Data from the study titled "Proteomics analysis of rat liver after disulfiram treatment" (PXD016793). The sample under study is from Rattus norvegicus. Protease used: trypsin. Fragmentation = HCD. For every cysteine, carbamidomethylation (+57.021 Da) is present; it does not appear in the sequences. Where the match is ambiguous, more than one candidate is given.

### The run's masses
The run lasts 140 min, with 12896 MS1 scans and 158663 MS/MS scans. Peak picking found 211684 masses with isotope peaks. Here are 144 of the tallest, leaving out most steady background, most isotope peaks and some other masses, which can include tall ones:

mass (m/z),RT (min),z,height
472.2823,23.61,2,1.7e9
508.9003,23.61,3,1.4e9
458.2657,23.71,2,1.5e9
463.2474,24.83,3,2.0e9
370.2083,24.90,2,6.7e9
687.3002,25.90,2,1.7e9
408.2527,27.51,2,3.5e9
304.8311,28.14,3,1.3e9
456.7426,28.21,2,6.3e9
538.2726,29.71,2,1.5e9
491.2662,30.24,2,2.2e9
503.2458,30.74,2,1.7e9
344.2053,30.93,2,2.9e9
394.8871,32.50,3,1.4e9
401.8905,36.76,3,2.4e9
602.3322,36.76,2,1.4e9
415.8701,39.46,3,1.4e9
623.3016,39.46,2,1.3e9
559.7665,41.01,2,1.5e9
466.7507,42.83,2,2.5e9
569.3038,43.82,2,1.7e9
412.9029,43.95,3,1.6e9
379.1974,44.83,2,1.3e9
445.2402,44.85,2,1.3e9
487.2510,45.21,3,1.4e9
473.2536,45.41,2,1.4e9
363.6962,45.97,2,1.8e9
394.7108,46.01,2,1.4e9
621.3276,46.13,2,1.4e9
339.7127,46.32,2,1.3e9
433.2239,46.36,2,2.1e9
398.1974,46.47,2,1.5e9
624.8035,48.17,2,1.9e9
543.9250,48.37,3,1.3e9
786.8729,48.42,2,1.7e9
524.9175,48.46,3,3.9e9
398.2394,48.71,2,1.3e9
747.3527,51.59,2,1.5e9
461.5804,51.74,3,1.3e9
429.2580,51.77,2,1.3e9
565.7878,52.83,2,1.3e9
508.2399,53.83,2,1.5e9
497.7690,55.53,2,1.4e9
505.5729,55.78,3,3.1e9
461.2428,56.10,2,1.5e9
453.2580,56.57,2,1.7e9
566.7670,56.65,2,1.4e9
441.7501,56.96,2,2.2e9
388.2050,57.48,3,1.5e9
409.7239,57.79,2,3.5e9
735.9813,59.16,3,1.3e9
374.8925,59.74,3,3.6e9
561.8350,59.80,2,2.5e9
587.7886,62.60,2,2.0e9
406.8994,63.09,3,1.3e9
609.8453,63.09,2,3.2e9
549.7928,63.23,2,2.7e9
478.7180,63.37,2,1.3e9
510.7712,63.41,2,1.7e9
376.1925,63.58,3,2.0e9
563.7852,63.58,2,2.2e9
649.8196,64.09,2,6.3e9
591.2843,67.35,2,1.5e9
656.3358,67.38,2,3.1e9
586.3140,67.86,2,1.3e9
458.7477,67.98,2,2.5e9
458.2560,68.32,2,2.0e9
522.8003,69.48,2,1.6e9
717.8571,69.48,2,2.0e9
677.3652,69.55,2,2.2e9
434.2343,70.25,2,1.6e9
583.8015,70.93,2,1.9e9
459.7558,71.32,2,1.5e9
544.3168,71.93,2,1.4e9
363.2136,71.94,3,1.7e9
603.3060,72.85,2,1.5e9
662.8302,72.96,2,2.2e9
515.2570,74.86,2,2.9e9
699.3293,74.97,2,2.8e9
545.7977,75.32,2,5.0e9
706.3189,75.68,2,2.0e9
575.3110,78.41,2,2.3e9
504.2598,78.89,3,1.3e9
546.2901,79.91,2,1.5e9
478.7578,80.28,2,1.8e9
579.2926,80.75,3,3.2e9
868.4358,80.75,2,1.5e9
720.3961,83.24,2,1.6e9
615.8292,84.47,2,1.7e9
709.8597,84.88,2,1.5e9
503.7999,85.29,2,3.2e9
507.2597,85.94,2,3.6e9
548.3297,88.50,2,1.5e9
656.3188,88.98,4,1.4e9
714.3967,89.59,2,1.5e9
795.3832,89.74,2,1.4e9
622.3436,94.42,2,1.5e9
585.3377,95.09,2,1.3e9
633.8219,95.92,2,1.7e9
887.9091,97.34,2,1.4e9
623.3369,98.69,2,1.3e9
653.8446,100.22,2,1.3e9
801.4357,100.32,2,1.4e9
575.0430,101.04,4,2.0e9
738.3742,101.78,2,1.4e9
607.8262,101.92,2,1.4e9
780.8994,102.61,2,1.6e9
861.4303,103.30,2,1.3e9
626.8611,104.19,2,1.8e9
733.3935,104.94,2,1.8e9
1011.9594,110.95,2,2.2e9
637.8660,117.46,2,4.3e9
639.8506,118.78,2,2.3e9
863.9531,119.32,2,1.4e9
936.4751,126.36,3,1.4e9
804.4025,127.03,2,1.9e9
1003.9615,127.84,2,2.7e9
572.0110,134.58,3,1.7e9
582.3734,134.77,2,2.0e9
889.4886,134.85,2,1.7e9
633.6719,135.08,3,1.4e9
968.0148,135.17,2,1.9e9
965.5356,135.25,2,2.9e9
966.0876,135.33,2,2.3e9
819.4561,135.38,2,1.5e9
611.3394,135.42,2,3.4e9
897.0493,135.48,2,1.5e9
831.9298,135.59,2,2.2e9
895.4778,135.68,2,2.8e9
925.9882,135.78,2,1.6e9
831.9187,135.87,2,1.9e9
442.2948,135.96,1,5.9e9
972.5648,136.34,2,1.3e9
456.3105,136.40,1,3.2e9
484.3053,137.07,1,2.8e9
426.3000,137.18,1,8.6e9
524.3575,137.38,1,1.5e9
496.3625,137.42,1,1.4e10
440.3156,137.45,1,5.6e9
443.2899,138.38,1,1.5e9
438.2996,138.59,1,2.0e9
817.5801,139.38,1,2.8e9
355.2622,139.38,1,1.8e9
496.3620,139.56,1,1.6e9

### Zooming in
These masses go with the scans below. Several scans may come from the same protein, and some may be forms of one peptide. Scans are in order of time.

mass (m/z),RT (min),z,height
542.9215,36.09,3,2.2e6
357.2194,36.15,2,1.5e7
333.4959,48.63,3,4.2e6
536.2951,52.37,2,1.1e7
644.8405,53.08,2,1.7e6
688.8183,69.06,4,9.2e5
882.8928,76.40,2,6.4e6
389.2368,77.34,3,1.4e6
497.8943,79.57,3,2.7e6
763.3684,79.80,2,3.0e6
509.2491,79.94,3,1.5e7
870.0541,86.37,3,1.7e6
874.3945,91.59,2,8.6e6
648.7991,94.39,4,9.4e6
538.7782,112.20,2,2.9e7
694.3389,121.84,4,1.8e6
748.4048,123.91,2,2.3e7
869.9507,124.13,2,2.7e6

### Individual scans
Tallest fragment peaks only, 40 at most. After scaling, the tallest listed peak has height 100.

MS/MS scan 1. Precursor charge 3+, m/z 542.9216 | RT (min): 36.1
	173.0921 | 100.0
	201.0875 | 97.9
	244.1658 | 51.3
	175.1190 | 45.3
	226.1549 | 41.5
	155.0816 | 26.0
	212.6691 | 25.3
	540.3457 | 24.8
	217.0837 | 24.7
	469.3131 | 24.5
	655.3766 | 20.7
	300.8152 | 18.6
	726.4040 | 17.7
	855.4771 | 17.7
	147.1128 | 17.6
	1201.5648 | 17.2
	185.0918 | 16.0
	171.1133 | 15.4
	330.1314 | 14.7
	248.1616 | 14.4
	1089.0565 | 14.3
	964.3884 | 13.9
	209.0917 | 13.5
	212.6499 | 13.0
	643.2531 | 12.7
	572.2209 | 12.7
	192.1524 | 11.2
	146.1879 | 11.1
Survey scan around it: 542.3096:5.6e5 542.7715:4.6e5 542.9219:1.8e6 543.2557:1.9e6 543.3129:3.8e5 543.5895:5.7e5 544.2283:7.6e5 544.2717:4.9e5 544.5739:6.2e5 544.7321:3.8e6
Annotated peaks:
  147.1128 y1
  173.0921 a2
  185.0918 PS internal
  201.0875 b2
  217.0837 SE internal
  226.1549 y2-H2O
  244.1658 y2
  330.1314 b3
  469.3131 y4
  540.3457 y5
  572.2209 PSEEE internal
  643.2531 b6
  655.3766 y6
  726.4040 y7
Top candidate: AEEPSEEEADAPKPK
How sure: 0.99
Other contenders: n/a
Source protein: Nucleolar RNA helicase 2 (Ddx21, Q3B8Q1)

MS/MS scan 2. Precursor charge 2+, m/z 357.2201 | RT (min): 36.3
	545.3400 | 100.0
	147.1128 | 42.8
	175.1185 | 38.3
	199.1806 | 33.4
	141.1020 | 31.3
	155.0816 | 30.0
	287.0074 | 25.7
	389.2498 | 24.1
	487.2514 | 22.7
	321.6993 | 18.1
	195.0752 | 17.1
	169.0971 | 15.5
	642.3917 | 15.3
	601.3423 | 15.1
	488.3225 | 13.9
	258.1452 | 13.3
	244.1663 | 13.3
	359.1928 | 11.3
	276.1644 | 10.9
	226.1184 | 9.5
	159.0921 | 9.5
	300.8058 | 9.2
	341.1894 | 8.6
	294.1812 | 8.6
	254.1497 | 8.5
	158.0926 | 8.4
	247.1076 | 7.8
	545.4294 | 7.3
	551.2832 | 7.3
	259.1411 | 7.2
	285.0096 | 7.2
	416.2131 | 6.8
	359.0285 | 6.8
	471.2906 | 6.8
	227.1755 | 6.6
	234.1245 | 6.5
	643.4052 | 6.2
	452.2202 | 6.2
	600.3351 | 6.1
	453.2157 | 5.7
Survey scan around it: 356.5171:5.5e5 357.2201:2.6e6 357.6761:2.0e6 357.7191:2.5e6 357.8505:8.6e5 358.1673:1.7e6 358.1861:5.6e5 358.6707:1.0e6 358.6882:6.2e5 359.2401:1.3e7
Annotated peaks:
  141.1020 a2
  155.0816 PG internal
  158.0926 y1-NH3
  169.0971 b2
  175.1185 y1
  226.1184 b3
  254.1497 PGV internal
  259.1411 y2-NH3
  276.1644 y2
  321.6993 y6(2+)
  389.2498 y3
  471.2906 y4-NH3
  488.3225 y4
  545.3400 y5
  642.3917 y6
Top candidate: APGVITR
How sure: 0.99
Other contenders: n/a
Source protein: Cytochrome P450, family 39, subfamily a, polypeptide 1 (Cyp39a1, D4AE09)

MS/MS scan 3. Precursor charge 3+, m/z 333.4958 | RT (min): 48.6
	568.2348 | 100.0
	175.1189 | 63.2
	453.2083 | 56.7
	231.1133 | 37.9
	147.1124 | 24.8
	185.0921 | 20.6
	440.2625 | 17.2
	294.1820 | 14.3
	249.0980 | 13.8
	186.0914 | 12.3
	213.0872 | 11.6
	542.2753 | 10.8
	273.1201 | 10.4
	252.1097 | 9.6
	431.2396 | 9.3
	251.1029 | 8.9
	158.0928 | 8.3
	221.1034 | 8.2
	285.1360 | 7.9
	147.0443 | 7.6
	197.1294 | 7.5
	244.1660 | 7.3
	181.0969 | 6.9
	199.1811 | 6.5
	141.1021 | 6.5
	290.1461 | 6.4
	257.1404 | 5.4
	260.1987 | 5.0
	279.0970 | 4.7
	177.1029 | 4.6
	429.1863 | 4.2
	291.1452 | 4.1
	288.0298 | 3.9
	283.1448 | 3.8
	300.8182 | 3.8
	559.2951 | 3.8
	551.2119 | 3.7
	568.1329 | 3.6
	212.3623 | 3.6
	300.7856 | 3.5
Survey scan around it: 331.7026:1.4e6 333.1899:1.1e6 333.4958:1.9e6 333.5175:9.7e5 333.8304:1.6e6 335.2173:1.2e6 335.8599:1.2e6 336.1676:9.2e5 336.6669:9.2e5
Annotated peaks:
  147.1124 y1
  294.1820 y2
  429.1863 YQH internal
  431.2396 y3
  542.2753 y4-NH3
  551.2119 b4-NH3
  559.2951 y4
  568.2348 b4
Top candidate: EFYQHFK
How sure: 0.90
Other contenders: n/a
Source protein: Cytochrome P450, family 39, subfamily a, polypeptide 1 (Cyp39a1, D4AE09)

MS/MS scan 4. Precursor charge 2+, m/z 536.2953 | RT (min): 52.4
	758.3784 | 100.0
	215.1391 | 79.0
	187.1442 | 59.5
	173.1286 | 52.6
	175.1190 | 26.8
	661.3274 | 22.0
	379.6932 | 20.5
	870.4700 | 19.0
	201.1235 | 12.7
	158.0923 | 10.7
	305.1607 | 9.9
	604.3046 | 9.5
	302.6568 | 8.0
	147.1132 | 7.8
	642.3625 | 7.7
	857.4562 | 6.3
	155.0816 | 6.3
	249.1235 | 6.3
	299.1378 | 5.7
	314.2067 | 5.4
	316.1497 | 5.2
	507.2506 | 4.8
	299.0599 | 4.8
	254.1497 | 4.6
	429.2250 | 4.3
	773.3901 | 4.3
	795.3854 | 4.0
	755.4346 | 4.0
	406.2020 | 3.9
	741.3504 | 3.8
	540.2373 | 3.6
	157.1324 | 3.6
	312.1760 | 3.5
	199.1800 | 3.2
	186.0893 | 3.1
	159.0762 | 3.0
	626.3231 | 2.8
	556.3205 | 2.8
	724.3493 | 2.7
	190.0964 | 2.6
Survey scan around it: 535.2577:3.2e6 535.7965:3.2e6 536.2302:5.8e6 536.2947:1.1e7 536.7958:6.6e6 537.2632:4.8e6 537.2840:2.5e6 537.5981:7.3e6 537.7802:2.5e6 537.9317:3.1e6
Annotated peaks:
  155.0816 PG internal
  158.0923 y1-NH3
  159.0762 TG internal
  175.1190 y1
  187.1442 a2
  215.1391 b2
  254.1497 VPG internal
  302.6568 y6(2+)
  314.2067 b3
  379.6932 y8(2+)
  406.2020 y4
  429.2250 y9(2+)
  507.2506 y5
  604.3046 y6
  661.3274 y7
  741.3504 y8-NH3
  758.3784 y8
  857.4562 y9
Top candidate: TLVPGPTGSSR
How sure: 0.99
Other contenders: n/a
Source protein: Peptidyl-prolyl cis-trans isomerase FKBP8 (Fkbp8, Q3B7U9)

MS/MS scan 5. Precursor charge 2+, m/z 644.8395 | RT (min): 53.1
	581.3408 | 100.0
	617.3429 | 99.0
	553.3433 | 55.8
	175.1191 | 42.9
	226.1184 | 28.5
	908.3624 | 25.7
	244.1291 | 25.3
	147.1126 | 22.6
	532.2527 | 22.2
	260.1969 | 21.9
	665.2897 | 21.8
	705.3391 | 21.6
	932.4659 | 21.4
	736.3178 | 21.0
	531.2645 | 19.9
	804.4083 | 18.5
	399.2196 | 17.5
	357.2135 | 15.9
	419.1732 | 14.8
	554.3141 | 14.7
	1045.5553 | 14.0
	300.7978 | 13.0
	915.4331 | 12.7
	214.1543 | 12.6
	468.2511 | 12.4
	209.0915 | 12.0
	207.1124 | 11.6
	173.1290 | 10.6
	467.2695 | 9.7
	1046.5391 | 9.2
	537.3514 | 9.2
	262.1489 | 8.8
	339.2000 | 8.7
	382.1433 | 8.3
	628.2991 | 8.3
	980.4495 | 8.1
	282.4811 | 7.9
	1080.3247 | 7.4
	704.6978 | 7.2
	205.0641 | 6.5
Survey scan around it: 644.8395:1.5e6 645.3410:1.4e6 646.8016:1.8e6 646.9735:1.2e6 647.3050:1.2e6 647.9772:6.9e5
Annotated peaks:
  147.1126 y1
  226.1184 b2-H2O
  244.1291 b2
  260.1969 y2
  339.2000 b3-H2O
  357.2135 b3
  705.3391 y6
  804.4083 y7
  915.4331 y8-NH3
  932.4659 y8
  1045.5553 y9
Top candidate: DKIQVSENDLK
How sure: 0.99
Other contenders: n/a
Source protein: Cytochrome P450, family 39, subfamily a, polypeptide 1 (Cyp39a1, D4AE09)

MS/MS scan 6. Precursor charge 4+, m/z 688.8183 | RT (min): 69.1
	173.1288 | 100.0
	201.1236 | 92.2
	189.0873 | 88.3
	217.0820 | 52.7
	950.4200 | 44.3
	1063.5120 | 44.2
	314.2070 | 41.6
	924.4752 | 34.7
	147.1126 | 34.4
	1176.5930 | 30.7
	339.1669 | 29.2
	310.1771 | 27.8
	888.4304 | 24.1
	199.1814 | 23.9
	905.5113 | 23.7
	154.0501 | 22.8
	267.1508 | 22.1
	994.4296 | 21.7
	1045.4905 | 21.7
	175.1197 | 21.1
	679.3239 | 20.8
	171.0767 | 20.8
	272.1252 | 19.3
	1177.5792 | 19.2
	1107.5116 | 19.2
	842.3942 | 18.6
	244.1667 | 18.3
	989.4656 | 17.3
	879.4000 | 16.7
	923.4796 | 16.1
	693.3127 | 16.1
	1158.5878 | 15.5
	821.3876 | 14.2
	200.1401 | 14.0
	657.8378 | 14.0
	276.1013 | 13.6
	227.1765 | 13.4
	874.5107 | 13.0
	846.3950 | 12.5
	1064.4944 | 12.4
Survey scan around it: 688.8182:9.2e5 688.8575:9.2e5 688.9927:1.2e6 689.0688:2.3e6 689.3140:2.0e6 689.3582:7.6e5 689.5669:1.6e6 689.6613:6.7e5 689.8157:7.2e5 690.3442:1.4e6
Annotated peaks: nothing assigned
Top candidate: unassigned

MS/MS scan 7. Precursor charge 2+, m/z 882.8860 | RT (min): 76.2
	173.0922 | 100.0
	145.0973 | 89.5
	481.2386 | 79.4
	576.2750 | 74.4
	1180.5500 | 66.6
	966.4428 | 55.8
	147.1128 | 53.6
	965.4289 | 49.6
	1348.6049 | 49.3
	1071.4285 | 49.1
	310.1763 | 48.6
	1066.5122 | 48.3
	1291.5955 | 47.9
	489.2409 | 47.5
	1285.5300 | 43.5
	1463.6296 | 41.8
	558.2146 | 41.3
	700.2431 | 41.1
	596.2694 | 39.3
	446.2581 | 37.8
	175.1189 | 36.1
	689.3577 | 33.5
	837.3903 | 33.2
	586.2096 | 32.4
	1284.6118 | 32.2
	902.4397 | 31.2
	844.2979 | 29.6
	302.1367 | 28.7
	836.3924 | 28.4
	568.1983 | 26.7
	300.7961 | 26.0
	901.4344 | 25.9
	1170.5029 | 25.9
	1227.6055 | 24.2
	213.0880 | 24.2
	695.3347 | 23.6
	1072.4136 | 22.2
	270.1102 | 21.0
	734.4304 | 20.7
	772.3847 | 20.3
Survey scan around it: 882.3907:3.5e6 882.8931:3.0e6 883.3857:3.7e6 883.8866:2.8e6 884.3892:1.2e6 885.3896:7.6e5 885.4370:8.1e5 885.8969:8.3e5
Annotated peaks: nothing assigned
Top candidate: unassigned

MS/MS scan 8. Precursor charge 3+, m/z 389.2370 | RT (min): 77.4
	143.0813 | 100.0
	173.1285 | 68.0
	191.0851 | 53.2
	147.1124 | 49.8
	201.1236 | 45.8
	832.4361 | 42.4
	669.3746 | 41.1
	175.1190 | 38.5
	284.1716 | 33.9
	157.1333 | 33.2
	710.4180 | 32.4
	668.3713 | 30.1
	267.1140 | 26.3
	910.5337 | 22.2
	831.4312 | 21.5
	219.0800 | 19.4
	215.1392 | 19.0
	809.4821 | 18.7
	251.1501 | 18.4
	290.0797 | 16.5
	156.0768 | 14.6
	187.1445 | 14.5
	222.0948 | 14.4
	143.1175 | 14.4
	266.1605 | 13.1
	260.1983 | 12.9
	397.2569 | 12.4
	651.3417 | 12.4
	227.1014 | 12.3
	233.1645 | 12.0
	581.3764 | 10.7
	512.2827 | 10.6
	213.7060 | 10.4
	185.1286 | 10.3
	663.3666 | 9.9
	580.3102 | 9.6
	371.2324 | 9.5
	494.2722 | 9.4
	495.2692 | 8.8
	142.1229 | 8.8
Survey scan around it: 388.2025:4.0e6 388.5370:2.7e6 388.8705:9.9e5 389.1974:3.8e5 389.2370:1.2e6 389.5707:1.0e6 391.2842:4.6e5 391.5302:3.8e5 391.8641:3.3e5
Annotated peaks:
  143.0813 b2
  147.1124 y1
  260.1983 y2
  581.3764 y5
  710.4180 y6
  809.4821 y7
  910.5337 y8
Top candidate: AAITVEHLAIK
How sure: 0.99
Other contenders: n/a
Source protein: Nucleolar RNA helicase 2 (Ddx21, Q3B8Q1)

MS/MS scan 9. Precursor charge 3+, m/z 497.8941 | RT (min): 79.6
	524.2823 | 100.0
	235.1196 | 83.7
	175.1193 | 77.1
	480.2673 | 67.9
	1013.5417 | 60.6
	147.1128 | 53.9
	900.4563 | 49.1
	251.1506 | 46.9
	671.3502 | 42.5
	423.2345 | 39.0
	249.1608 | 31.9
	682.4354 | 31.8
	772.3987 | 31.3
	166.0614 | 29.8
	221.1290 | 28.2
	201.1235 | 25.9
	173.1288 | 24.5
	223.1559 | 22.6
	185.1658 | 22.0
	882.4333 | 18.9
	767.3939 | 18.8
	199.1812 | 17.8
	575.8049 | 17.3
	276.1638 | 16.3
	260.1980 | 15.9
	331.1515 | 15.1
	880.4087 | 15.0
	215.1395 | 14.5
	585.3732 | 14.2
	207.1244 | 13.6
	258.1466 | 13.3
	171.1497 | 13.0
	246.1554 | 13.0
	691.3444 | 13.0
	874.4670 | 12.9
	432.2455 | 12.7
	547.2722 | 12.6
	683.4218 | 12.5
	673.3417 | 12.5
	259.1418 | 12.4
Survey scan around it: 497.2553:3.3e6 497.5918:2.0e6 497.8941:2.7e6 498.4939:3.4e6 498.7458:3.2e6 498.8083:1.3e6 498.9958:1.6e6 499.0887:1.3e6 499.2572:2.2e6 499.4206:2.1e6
Annotated peaks: nothing assigned
Top candidate: unassigned
Some peaks fit a peptide that may have been co-isolated: GANPHLQTFTFTR [z=3] - y1 175.1193, y3 423.2345, y4 524.2823, y5 671.3502, y6 772.3987, y7 900.4563, y8 1013.5417

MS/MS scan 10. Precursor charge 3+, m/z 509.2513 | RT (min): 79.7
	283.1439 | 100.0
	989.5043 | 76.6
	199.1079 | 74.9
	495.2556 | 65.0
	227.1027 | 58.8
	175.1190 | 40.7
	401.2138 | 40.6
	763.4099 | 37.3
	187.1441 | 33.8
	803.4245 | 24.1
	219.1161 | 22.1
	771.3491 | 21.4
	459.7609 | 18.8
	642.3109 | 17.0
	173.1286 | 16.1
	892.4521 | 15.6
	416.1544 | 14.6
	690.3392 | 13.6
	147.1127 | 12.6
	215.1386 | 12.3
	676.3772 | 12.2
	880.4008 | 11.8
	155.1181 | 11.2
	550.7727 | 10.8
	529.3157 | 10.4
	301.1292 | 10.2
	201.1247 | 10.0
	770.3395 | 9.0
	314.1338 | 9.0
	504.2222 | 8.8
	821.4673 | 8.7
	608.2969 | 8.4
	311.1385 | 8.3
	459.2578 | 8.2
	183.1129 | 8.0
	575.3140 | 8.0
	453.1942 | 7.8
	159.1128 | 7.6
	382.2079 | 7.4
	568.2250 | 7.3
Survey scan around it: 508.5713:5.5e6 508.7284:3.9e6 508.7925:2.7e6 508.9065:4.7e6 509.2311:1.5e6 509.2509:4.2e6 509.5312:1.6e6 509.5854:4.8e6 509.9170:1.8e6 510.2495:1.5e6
Annotated peaks:
  175.1190 y1
  199.1079 PE-CO internal
  227.1027 PE internal
  283.1439 a2
  311.1385 b2
  314.1338 PES internal
  382.2079 y6(2+)
  401.2138 y3
  453.1942 PEPE internal
  495.2556 y8(2+)
  550.7727 y9-H2O(2+)
  676.3772 y5
  763.4099 y6
  892.4521 y7
  989.5043 y8
Top candidate: YFPEPESFKPER
How sure: 0.99
Other contenders: n/a
Source protein: Cytochrome P450, family 39, subfamily a, polypeptide 1 (Cyp39a1, D4AE09)

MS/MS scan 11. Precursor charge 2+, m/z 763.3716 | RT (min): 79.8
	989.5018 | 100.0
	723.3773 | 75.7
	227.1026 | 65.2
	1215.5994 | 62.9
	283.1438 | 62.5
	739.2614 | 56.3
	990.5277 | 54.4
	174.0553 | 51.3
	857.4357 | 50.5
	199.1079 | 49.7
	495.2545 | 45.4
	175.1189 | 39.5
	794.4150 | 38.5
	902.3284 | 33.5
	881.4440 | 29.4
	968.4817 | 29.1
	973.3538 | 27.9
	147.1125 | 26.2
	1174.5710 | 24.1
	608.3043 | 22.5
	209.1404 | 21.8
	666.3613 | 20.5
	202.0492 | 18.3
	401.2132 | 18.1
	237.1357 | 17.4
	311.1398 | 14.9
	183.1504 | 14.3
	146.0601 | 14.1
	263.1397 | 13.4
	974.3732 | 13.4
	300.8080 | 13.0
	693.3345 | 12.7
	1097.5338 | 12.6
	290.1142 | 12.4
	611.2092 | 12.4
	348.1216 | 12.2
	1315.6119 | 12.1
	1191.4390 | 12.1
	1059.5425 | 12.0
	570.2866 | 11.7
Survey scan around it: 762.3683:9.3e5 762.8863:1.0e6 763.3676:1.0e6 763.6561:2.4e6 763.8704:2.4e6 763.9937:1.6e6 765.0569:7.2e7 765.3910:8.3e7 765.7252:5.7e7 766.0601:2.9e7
The same neutral mass as scan 10, in a different charge state and at about the same time. Shared peaks include scan 10's b2, y1, y3, y8 and y8(2+).
Annotated peaks:
  175.1189 y1
  283.1438 a2
  311.1398 b2
  401.2132 y3
  495.2545 y8(2+)
  608.3043 y10(2+)
  989.5018 y8
  1215.5994 y10
Top candidate: YFPEPESFKPER
How sure: 0.90
Other contenders: n/a
Source protein: Cytochrome P450, family 39, subfamily a, polypeptide 1 (Cyp39a1, D4AE09)

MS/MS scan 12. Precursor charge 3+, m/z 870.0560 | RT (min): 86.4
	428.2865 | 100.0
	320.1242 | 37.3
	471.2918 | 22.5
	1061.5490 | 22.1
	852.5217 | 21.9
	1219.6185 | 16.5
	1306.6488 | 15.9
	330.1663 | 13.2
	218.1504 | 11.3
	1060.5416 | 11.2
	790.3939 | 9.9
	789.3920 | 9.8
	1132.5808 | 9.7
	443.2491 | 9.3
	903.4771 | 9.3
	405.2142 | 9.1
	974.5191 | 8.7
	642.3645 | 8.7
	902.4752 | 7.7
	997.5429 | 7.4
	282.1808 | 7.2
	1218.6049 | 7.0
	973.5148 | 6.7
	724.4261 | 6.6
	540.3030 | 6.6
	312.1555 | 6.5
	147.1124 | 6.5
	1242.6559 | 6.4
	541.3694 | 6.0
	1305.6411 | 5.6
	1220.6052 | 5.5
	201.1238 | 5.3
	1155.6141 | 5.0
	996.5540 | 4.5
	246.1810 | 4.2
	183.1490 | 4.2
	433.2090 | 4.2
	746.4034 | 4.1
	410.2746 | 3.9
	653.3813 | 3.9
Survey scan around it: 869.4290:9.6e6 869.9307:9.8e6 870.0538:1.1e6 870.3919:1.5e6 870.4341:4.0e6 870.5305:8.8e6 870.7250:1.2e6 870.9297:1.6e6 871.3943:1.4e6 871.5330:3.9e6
Annotated peaks:
  147.1124 y1
  201.1238 y2-NH3
  218.1504 y2
  746.4034 y7
Top candidate: SEM[+15.9949]EMAHLYSLCDAAHAQTEVAK
How sure: 0.35
Other contenders: SEMEM[+15.9949]AHLYSLCDAAHAQTEVAK (0.25)
Source protein: Mitochondrial import receptor subunit TOM70 (Tomm70, Q75Q39), if the peptide is right
Further peaks fit a co-eluting peptide: FGDLSSASAIM[+15.9949]GNPQVK [z=2] - y2 246.1810, b3 320.1242, b4 433.2090, y4 471.2918, y7 789.3920, y8 902.4752, y9 973.5148, y10 1060.5416, y13 1305.6411

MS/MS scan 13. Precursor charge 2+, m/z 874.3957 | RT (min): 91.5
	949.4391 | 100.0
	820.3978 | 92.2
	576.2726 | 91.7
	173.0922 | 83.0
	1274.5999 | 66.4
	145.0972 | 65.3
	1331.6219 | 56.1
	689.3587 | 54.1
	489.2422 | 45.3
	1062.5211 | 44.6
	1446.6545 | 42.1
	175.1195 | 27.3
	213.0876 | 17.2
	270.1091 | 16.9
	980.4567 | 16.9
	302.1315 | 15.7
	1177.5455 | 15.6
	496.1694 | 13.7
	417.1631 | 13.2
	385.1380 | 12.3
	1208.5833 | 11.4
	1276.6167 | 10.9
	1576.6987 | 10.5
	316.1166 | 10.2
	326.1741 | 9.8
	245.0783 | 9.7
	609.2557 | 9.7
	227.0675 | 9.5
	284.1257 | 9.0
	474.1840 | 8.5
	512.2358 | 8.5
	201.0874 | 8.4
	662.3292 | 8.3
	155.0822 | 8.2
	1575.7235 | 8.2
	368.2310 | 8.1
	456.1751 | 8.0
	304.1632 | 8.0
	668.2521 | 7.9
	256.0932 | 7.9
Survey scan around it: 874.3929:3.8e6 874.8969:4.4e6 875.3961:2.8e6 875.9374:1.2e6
Annotated peaks:
  145.0972 a2
  155.0822 b2-H2O
  173.0922 b2
  175.1195 y1
  201.0874 AE internal
  213.0876 PD internal
  227.0675 ED-H2O internal
  245.0783 ED internal
  270.1091 DGP internal
  284.1257 b3-H2O
  302.1315 b3
  304.1632 y2
  316.1166 AED internal
  326.1741 PDL internal
  385.1380 DGPD internal
  417.1631 b4
  456.1751 b5-H2O
  474.1840 b5
  489.2422 y4
  576.2726 y5
  668.2521 b7-H2O
  689.3587 y6
  820.3978 y7
  949.4391 y8
  1062.5211 y9
  1177.5455 y10
  1274.5999 y11
  1331.6219 y12
  1446.6545 y13
  1575.7235 y14
Top candidate: TAEDGPDLEMLSGQER
How sure: 0.99
Other contenders: n/a
Source protein: Peptidyl-prolyl cis-trans isomerase FKBP8 (Fkbp8, Q3B7U9)

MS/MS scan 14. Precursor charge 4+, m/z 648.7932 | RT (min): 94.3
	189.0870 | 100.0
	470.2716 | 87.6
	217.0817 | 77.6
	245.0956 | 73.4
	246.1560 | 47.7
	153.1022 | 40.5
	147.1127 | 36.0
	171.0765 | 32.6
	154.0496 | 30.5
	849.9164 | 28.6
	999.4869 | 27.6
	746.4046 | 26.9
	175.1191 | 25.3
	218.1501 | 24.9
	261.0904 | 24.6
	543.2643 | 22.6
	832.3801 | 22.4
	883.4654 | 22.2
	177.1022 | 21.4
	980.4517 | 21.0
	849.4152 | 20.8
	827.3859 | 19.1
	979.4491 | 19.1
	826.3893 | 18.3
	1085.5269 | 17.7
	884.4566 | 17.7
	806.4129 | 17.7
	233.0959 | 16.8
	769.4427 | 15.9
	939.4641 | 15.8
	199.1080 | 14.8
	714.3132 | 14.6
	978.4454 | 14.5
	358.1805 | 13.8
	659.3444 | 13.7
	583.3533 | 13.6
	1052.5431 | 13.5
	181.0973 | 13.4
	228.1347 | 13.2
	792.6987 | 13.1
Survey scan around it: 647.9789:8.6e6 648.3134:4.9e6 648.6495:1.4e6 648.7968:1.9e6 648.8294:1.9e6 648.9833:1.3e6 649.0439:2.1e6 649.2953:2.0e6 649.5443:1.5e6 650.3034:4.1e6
Annotated peaks:
  147.1127 y1
  189.0870 a2
  217.0817 b2
  218.1501 y2
  746.4046 y7
  792.6987 y21(3+)
  883.4654 y8
Top candidate: SEMEMAHLYSLCDAAHAQTEVAK
How sure: 0.90
Other contenders: n/a
Source protein: Mitochondrial import receptor subunit TOM70 (Tomm70, Q75Q39)

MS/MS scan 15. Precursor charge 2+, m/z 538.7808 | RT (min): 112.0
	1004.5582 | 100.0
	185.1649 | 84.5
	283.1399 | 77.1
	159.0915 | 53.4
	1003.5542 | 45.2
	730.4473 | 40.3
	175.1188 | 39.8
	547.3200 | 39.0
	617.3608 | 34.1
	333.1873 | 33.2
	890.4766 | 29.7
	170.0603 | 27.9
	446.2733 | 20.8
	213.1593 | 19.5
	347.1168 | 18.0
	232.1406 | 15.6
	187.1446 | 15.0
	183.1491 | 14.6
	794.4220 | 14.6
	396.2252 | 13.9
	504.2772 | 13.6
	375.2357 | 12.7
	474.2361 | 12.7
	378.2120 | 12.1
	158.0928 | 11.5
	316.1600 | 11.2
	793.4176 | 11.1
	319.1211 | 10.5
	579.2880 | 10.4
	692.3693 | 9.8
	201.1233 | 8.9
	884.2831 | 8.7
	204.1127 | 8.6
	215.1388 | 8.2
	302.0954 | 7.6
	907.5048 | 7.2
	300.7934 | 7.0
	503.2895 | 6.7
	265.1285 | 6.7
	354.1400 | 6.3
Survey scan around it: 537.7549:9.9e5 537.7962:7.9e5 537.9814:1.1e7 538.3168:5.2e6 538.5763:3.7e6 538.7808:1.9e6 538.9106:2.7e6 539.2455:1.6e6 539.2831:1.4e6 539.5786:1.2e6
Annotated peaks:
  158.0928 y1-NH3
  159.0915 immonium W
  175.1188 y1
  319.1211 a2
  347.1168 b2
  375.2357 y3
  504.2772 y4
  617.3608 y5
  730.4473 y6
  890.4766 y7
Top candidate: WCILESIR
How sure: 0.99
Other contenders: n/a
Source protein: Cytochrome P450, family 39, subfamily a, polypeptide 1 (Cyp39a1, D4AE09)

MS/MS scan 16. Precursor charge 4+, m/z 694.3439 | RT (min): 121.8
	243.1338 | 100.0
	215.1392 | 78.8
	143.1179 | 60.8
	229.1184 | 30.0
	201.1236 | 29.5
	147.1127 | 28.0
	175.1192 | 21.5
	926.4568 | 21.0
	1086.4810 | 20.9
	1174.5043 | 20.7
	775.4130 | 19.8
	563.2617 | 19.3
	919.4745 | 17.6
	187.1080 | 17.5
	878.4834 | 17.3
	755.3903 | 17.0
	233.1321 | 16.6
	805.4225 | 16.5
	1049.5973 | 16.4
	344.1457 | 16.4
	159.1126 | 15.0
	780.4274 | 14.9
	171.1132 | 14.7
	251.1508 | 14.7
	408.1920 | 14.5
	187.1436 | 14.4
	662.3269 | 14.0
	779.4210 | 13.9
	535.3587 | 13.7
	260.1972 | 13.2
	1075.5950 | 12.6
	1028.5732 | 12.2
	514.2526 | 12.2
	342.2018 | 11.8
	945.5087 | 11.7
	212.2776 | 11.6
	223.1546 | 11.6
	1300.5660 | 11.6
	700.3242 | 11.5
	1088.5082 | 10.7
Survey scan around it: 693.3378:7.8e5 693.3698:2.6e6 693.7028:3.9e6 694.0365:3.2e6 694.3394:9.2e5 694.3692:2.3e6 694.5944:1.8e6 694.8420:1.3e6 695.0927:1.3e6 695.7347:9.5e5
Annotated peaks:
  143.1179 a2
  147.1127 y1
  171.1132 b2
  408.1920 y3
  700.3242 y12(2+)
  755.3903 y6
  926.4568 y8
  1086.4810 y9
  1300.5660 y11
Top candidate: GINTFLHTSFASVVDVCGNPHITCK
How sure: 0.90
Other contenders: n/a
Source protein: Pre-eosinophil-associated ribonuclease-2 (Rnase2, Q5WN11)
Further peaks fit a co-eluting peptide: DLDVAVLVGSM[+15.9949]PR [z=2] - y1 175.1192, b2 229.1184, b3 344.1457, b5 514.2526, y5 563.2617, y6 662.3269, y7 775.4130

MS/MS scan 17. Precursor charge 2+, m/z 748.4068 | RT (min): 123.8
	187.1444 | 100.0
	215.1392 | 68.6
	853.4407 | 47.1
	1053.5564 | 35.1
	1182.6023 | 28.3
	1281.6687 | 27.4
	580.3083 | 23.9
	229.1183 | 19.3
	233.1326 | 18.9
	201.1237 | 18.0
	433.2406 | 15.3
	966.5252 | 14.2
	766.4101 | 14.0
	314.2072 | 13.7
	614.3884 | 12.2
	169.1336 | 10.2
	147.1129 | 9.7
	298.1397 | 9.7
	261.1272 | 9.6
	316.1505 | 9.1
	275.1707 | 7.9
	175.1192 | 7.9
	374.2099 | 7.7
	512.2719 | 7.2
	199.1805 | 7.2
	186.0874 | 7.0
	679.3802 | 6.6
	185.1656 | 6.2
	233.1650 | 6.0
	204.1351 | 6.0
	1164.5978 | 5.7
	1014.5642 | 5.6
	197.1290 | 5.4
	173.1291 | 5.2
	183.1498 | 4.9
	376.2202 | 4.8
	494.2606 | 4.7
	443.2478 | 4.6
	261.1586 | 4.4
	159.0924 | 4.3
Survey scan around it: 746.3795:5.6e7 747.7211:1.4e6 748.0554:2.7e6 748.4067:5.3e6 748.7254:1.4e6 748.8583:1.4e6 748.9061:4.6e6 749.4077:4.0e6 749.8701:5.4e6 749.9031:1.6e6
Annotated peaks:
  147.1129 y1
  173.1291 SI-CO internal
  187.1444 a2
  197.1290 b2-H2O
  201.1237 SI internal
  204.1351 y2
  215.1392 b2
  229.1183 VE internal
  275.1707 y3
  298.1397 VES-H2O internal
  314.2072 b3
  316.1505 VES internal
  376.2202 y4
  433.2406 y5
  443.2478 b4
  512.2719 b5-H2O
  580.3083 y6
  679.3802 y7
  766.4101 y8
  853.4407 y9
  966.5252 y10
  1053.5564 y11
  1164.5978 y12-H2O
  1182.6023 y12
  1281.6687 y13
Top candidate: TIVESISSVFGTAGK
How sure: 0.99
Other contenders: n/a
Source protein: Cytochrome P450, family 39, subfamily a, polypeptide 1 (Cyp39a1, D4AE09)

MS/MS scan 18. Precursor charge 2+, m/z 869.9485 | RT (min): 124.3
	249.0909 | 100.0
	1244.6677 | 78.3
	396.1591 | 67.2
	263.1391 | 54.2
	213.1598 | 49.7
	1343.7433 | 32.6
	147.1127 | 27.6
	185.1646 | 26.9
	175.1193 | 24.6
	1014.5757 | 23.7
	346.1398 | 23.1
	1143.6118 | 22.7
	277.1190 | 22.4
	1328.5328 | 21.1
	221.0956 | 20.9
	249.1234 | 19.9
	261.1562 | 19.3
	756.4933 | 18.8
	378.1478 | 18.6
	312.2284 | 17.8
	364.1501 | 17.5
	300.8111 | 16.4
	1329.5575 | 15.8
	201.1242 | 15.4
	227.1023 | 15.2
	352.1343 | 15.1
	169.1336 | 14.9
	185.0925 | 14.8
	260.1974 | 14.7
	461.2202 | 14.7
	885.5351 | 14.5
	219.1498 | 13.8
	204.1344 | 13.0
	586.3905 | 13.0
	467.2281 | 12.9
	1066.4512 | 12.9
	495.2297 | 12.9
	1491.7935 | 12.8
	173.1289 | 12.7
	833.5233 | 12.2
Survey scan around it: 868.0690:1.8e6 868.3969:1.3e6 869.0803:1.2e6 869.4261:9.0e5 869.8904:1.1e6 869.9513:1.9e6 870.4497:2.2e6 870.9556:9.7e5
Annotated peaks:
  147.1127 y1
  173.1289 VT-CO internal
  185.0925 b2-CH4SO
  185.1646 VL-CO internal
  201.1242 VT internal
  213.1598 VL internal
  221.0956 a2
  249.0909 b2
  249.1234 TF internal
  260.1974 y2
  378.1478 b3-H2O
  396.1591 b3
  467.2281 a4
  495.2297 b4
  586.3905 y5
  756.4933 y7
  885.5351 y8
  1014.5757 y9
  1143.6118 y10
  1244.6677 y11
  1343.7433 y12
Top candidate: M[+15.9949]TFVTEEEGINVLLK
How sure: 0.99
Other contenders: n/a
Source protein: Cytochrome P450, family 39, subfamily a, polypeptide 1 (Cyp39a1, D4AE09)

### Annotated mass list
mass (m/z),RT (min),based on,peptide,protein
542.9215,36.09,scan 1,AEEPSEEEADAPKPK,Ddx21
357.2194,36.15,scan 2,APGVITR,Cyp39a1
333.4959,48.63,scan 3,EFYQHFK,Cyp39a1
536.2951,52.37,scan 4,TLVPGPTGSSR,Fkbp8
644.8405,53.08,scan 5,DKIQVSENDLK,Cyp39a1
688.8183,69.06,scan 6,no label,-
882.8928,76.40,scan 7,no label,-
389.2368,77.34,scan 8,AAITVEHLAIK,Ddx21
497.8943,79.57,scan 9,no label,-
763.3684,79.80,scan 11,YFPEPESFKPER,Cyp39a1
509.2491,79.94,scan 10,YFPEPESFKPER,Cyp39a1
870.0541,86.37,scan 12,SEM[+15.9949]EMAHLYSLCDAAHAQTEVAK (only a guess),"Tomm70, if the peptide is right"
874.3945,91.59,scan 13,TAEDGPDLEMLSGQER,Fkbp8
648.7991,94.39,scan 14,SEMEMAHLYSLCDAAHAQTEVAK,Tomm70
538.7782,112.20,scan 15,WCILESIR,Cyp39a1
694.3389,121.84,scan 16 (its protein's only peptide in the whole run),GINTFLHTSFASVVDVCGNPHITCK,Rnase2 (rests on one peptide)
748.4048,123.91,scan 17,TIVESISSVFGTAGK,Cyp39a1
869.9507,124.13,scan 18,M[+15.9949]TFVTEEEGINVLLK,Cyp39a1

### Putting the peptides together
- Scans 1 and 8: 2 peptides of Nucleolar RNA helicase 2 (Ddx21, Q3B8Q1). These scans cover residues 115-129 and 403-413 of its 782 residues.
- Scans 2, 3, 5, 10, 11, 15, 17 and 18: 7 peptides of Cytochrome P450, family 39, subfamily a, polypeptide 1 (Cyp39a1, D4AE09). These scans cover residues 76-90, 192-198, 264-289, 296-303, 306-312 and 344-355 of its 435 residues.
- Scans 4 and 13: 2 peptides of Peptidyl-prolyl cis-trans isomerase FKBP8 (Fkbp8, Q3B7U9). These scans cover residues 96-106 and 193-208 of its 403 residues.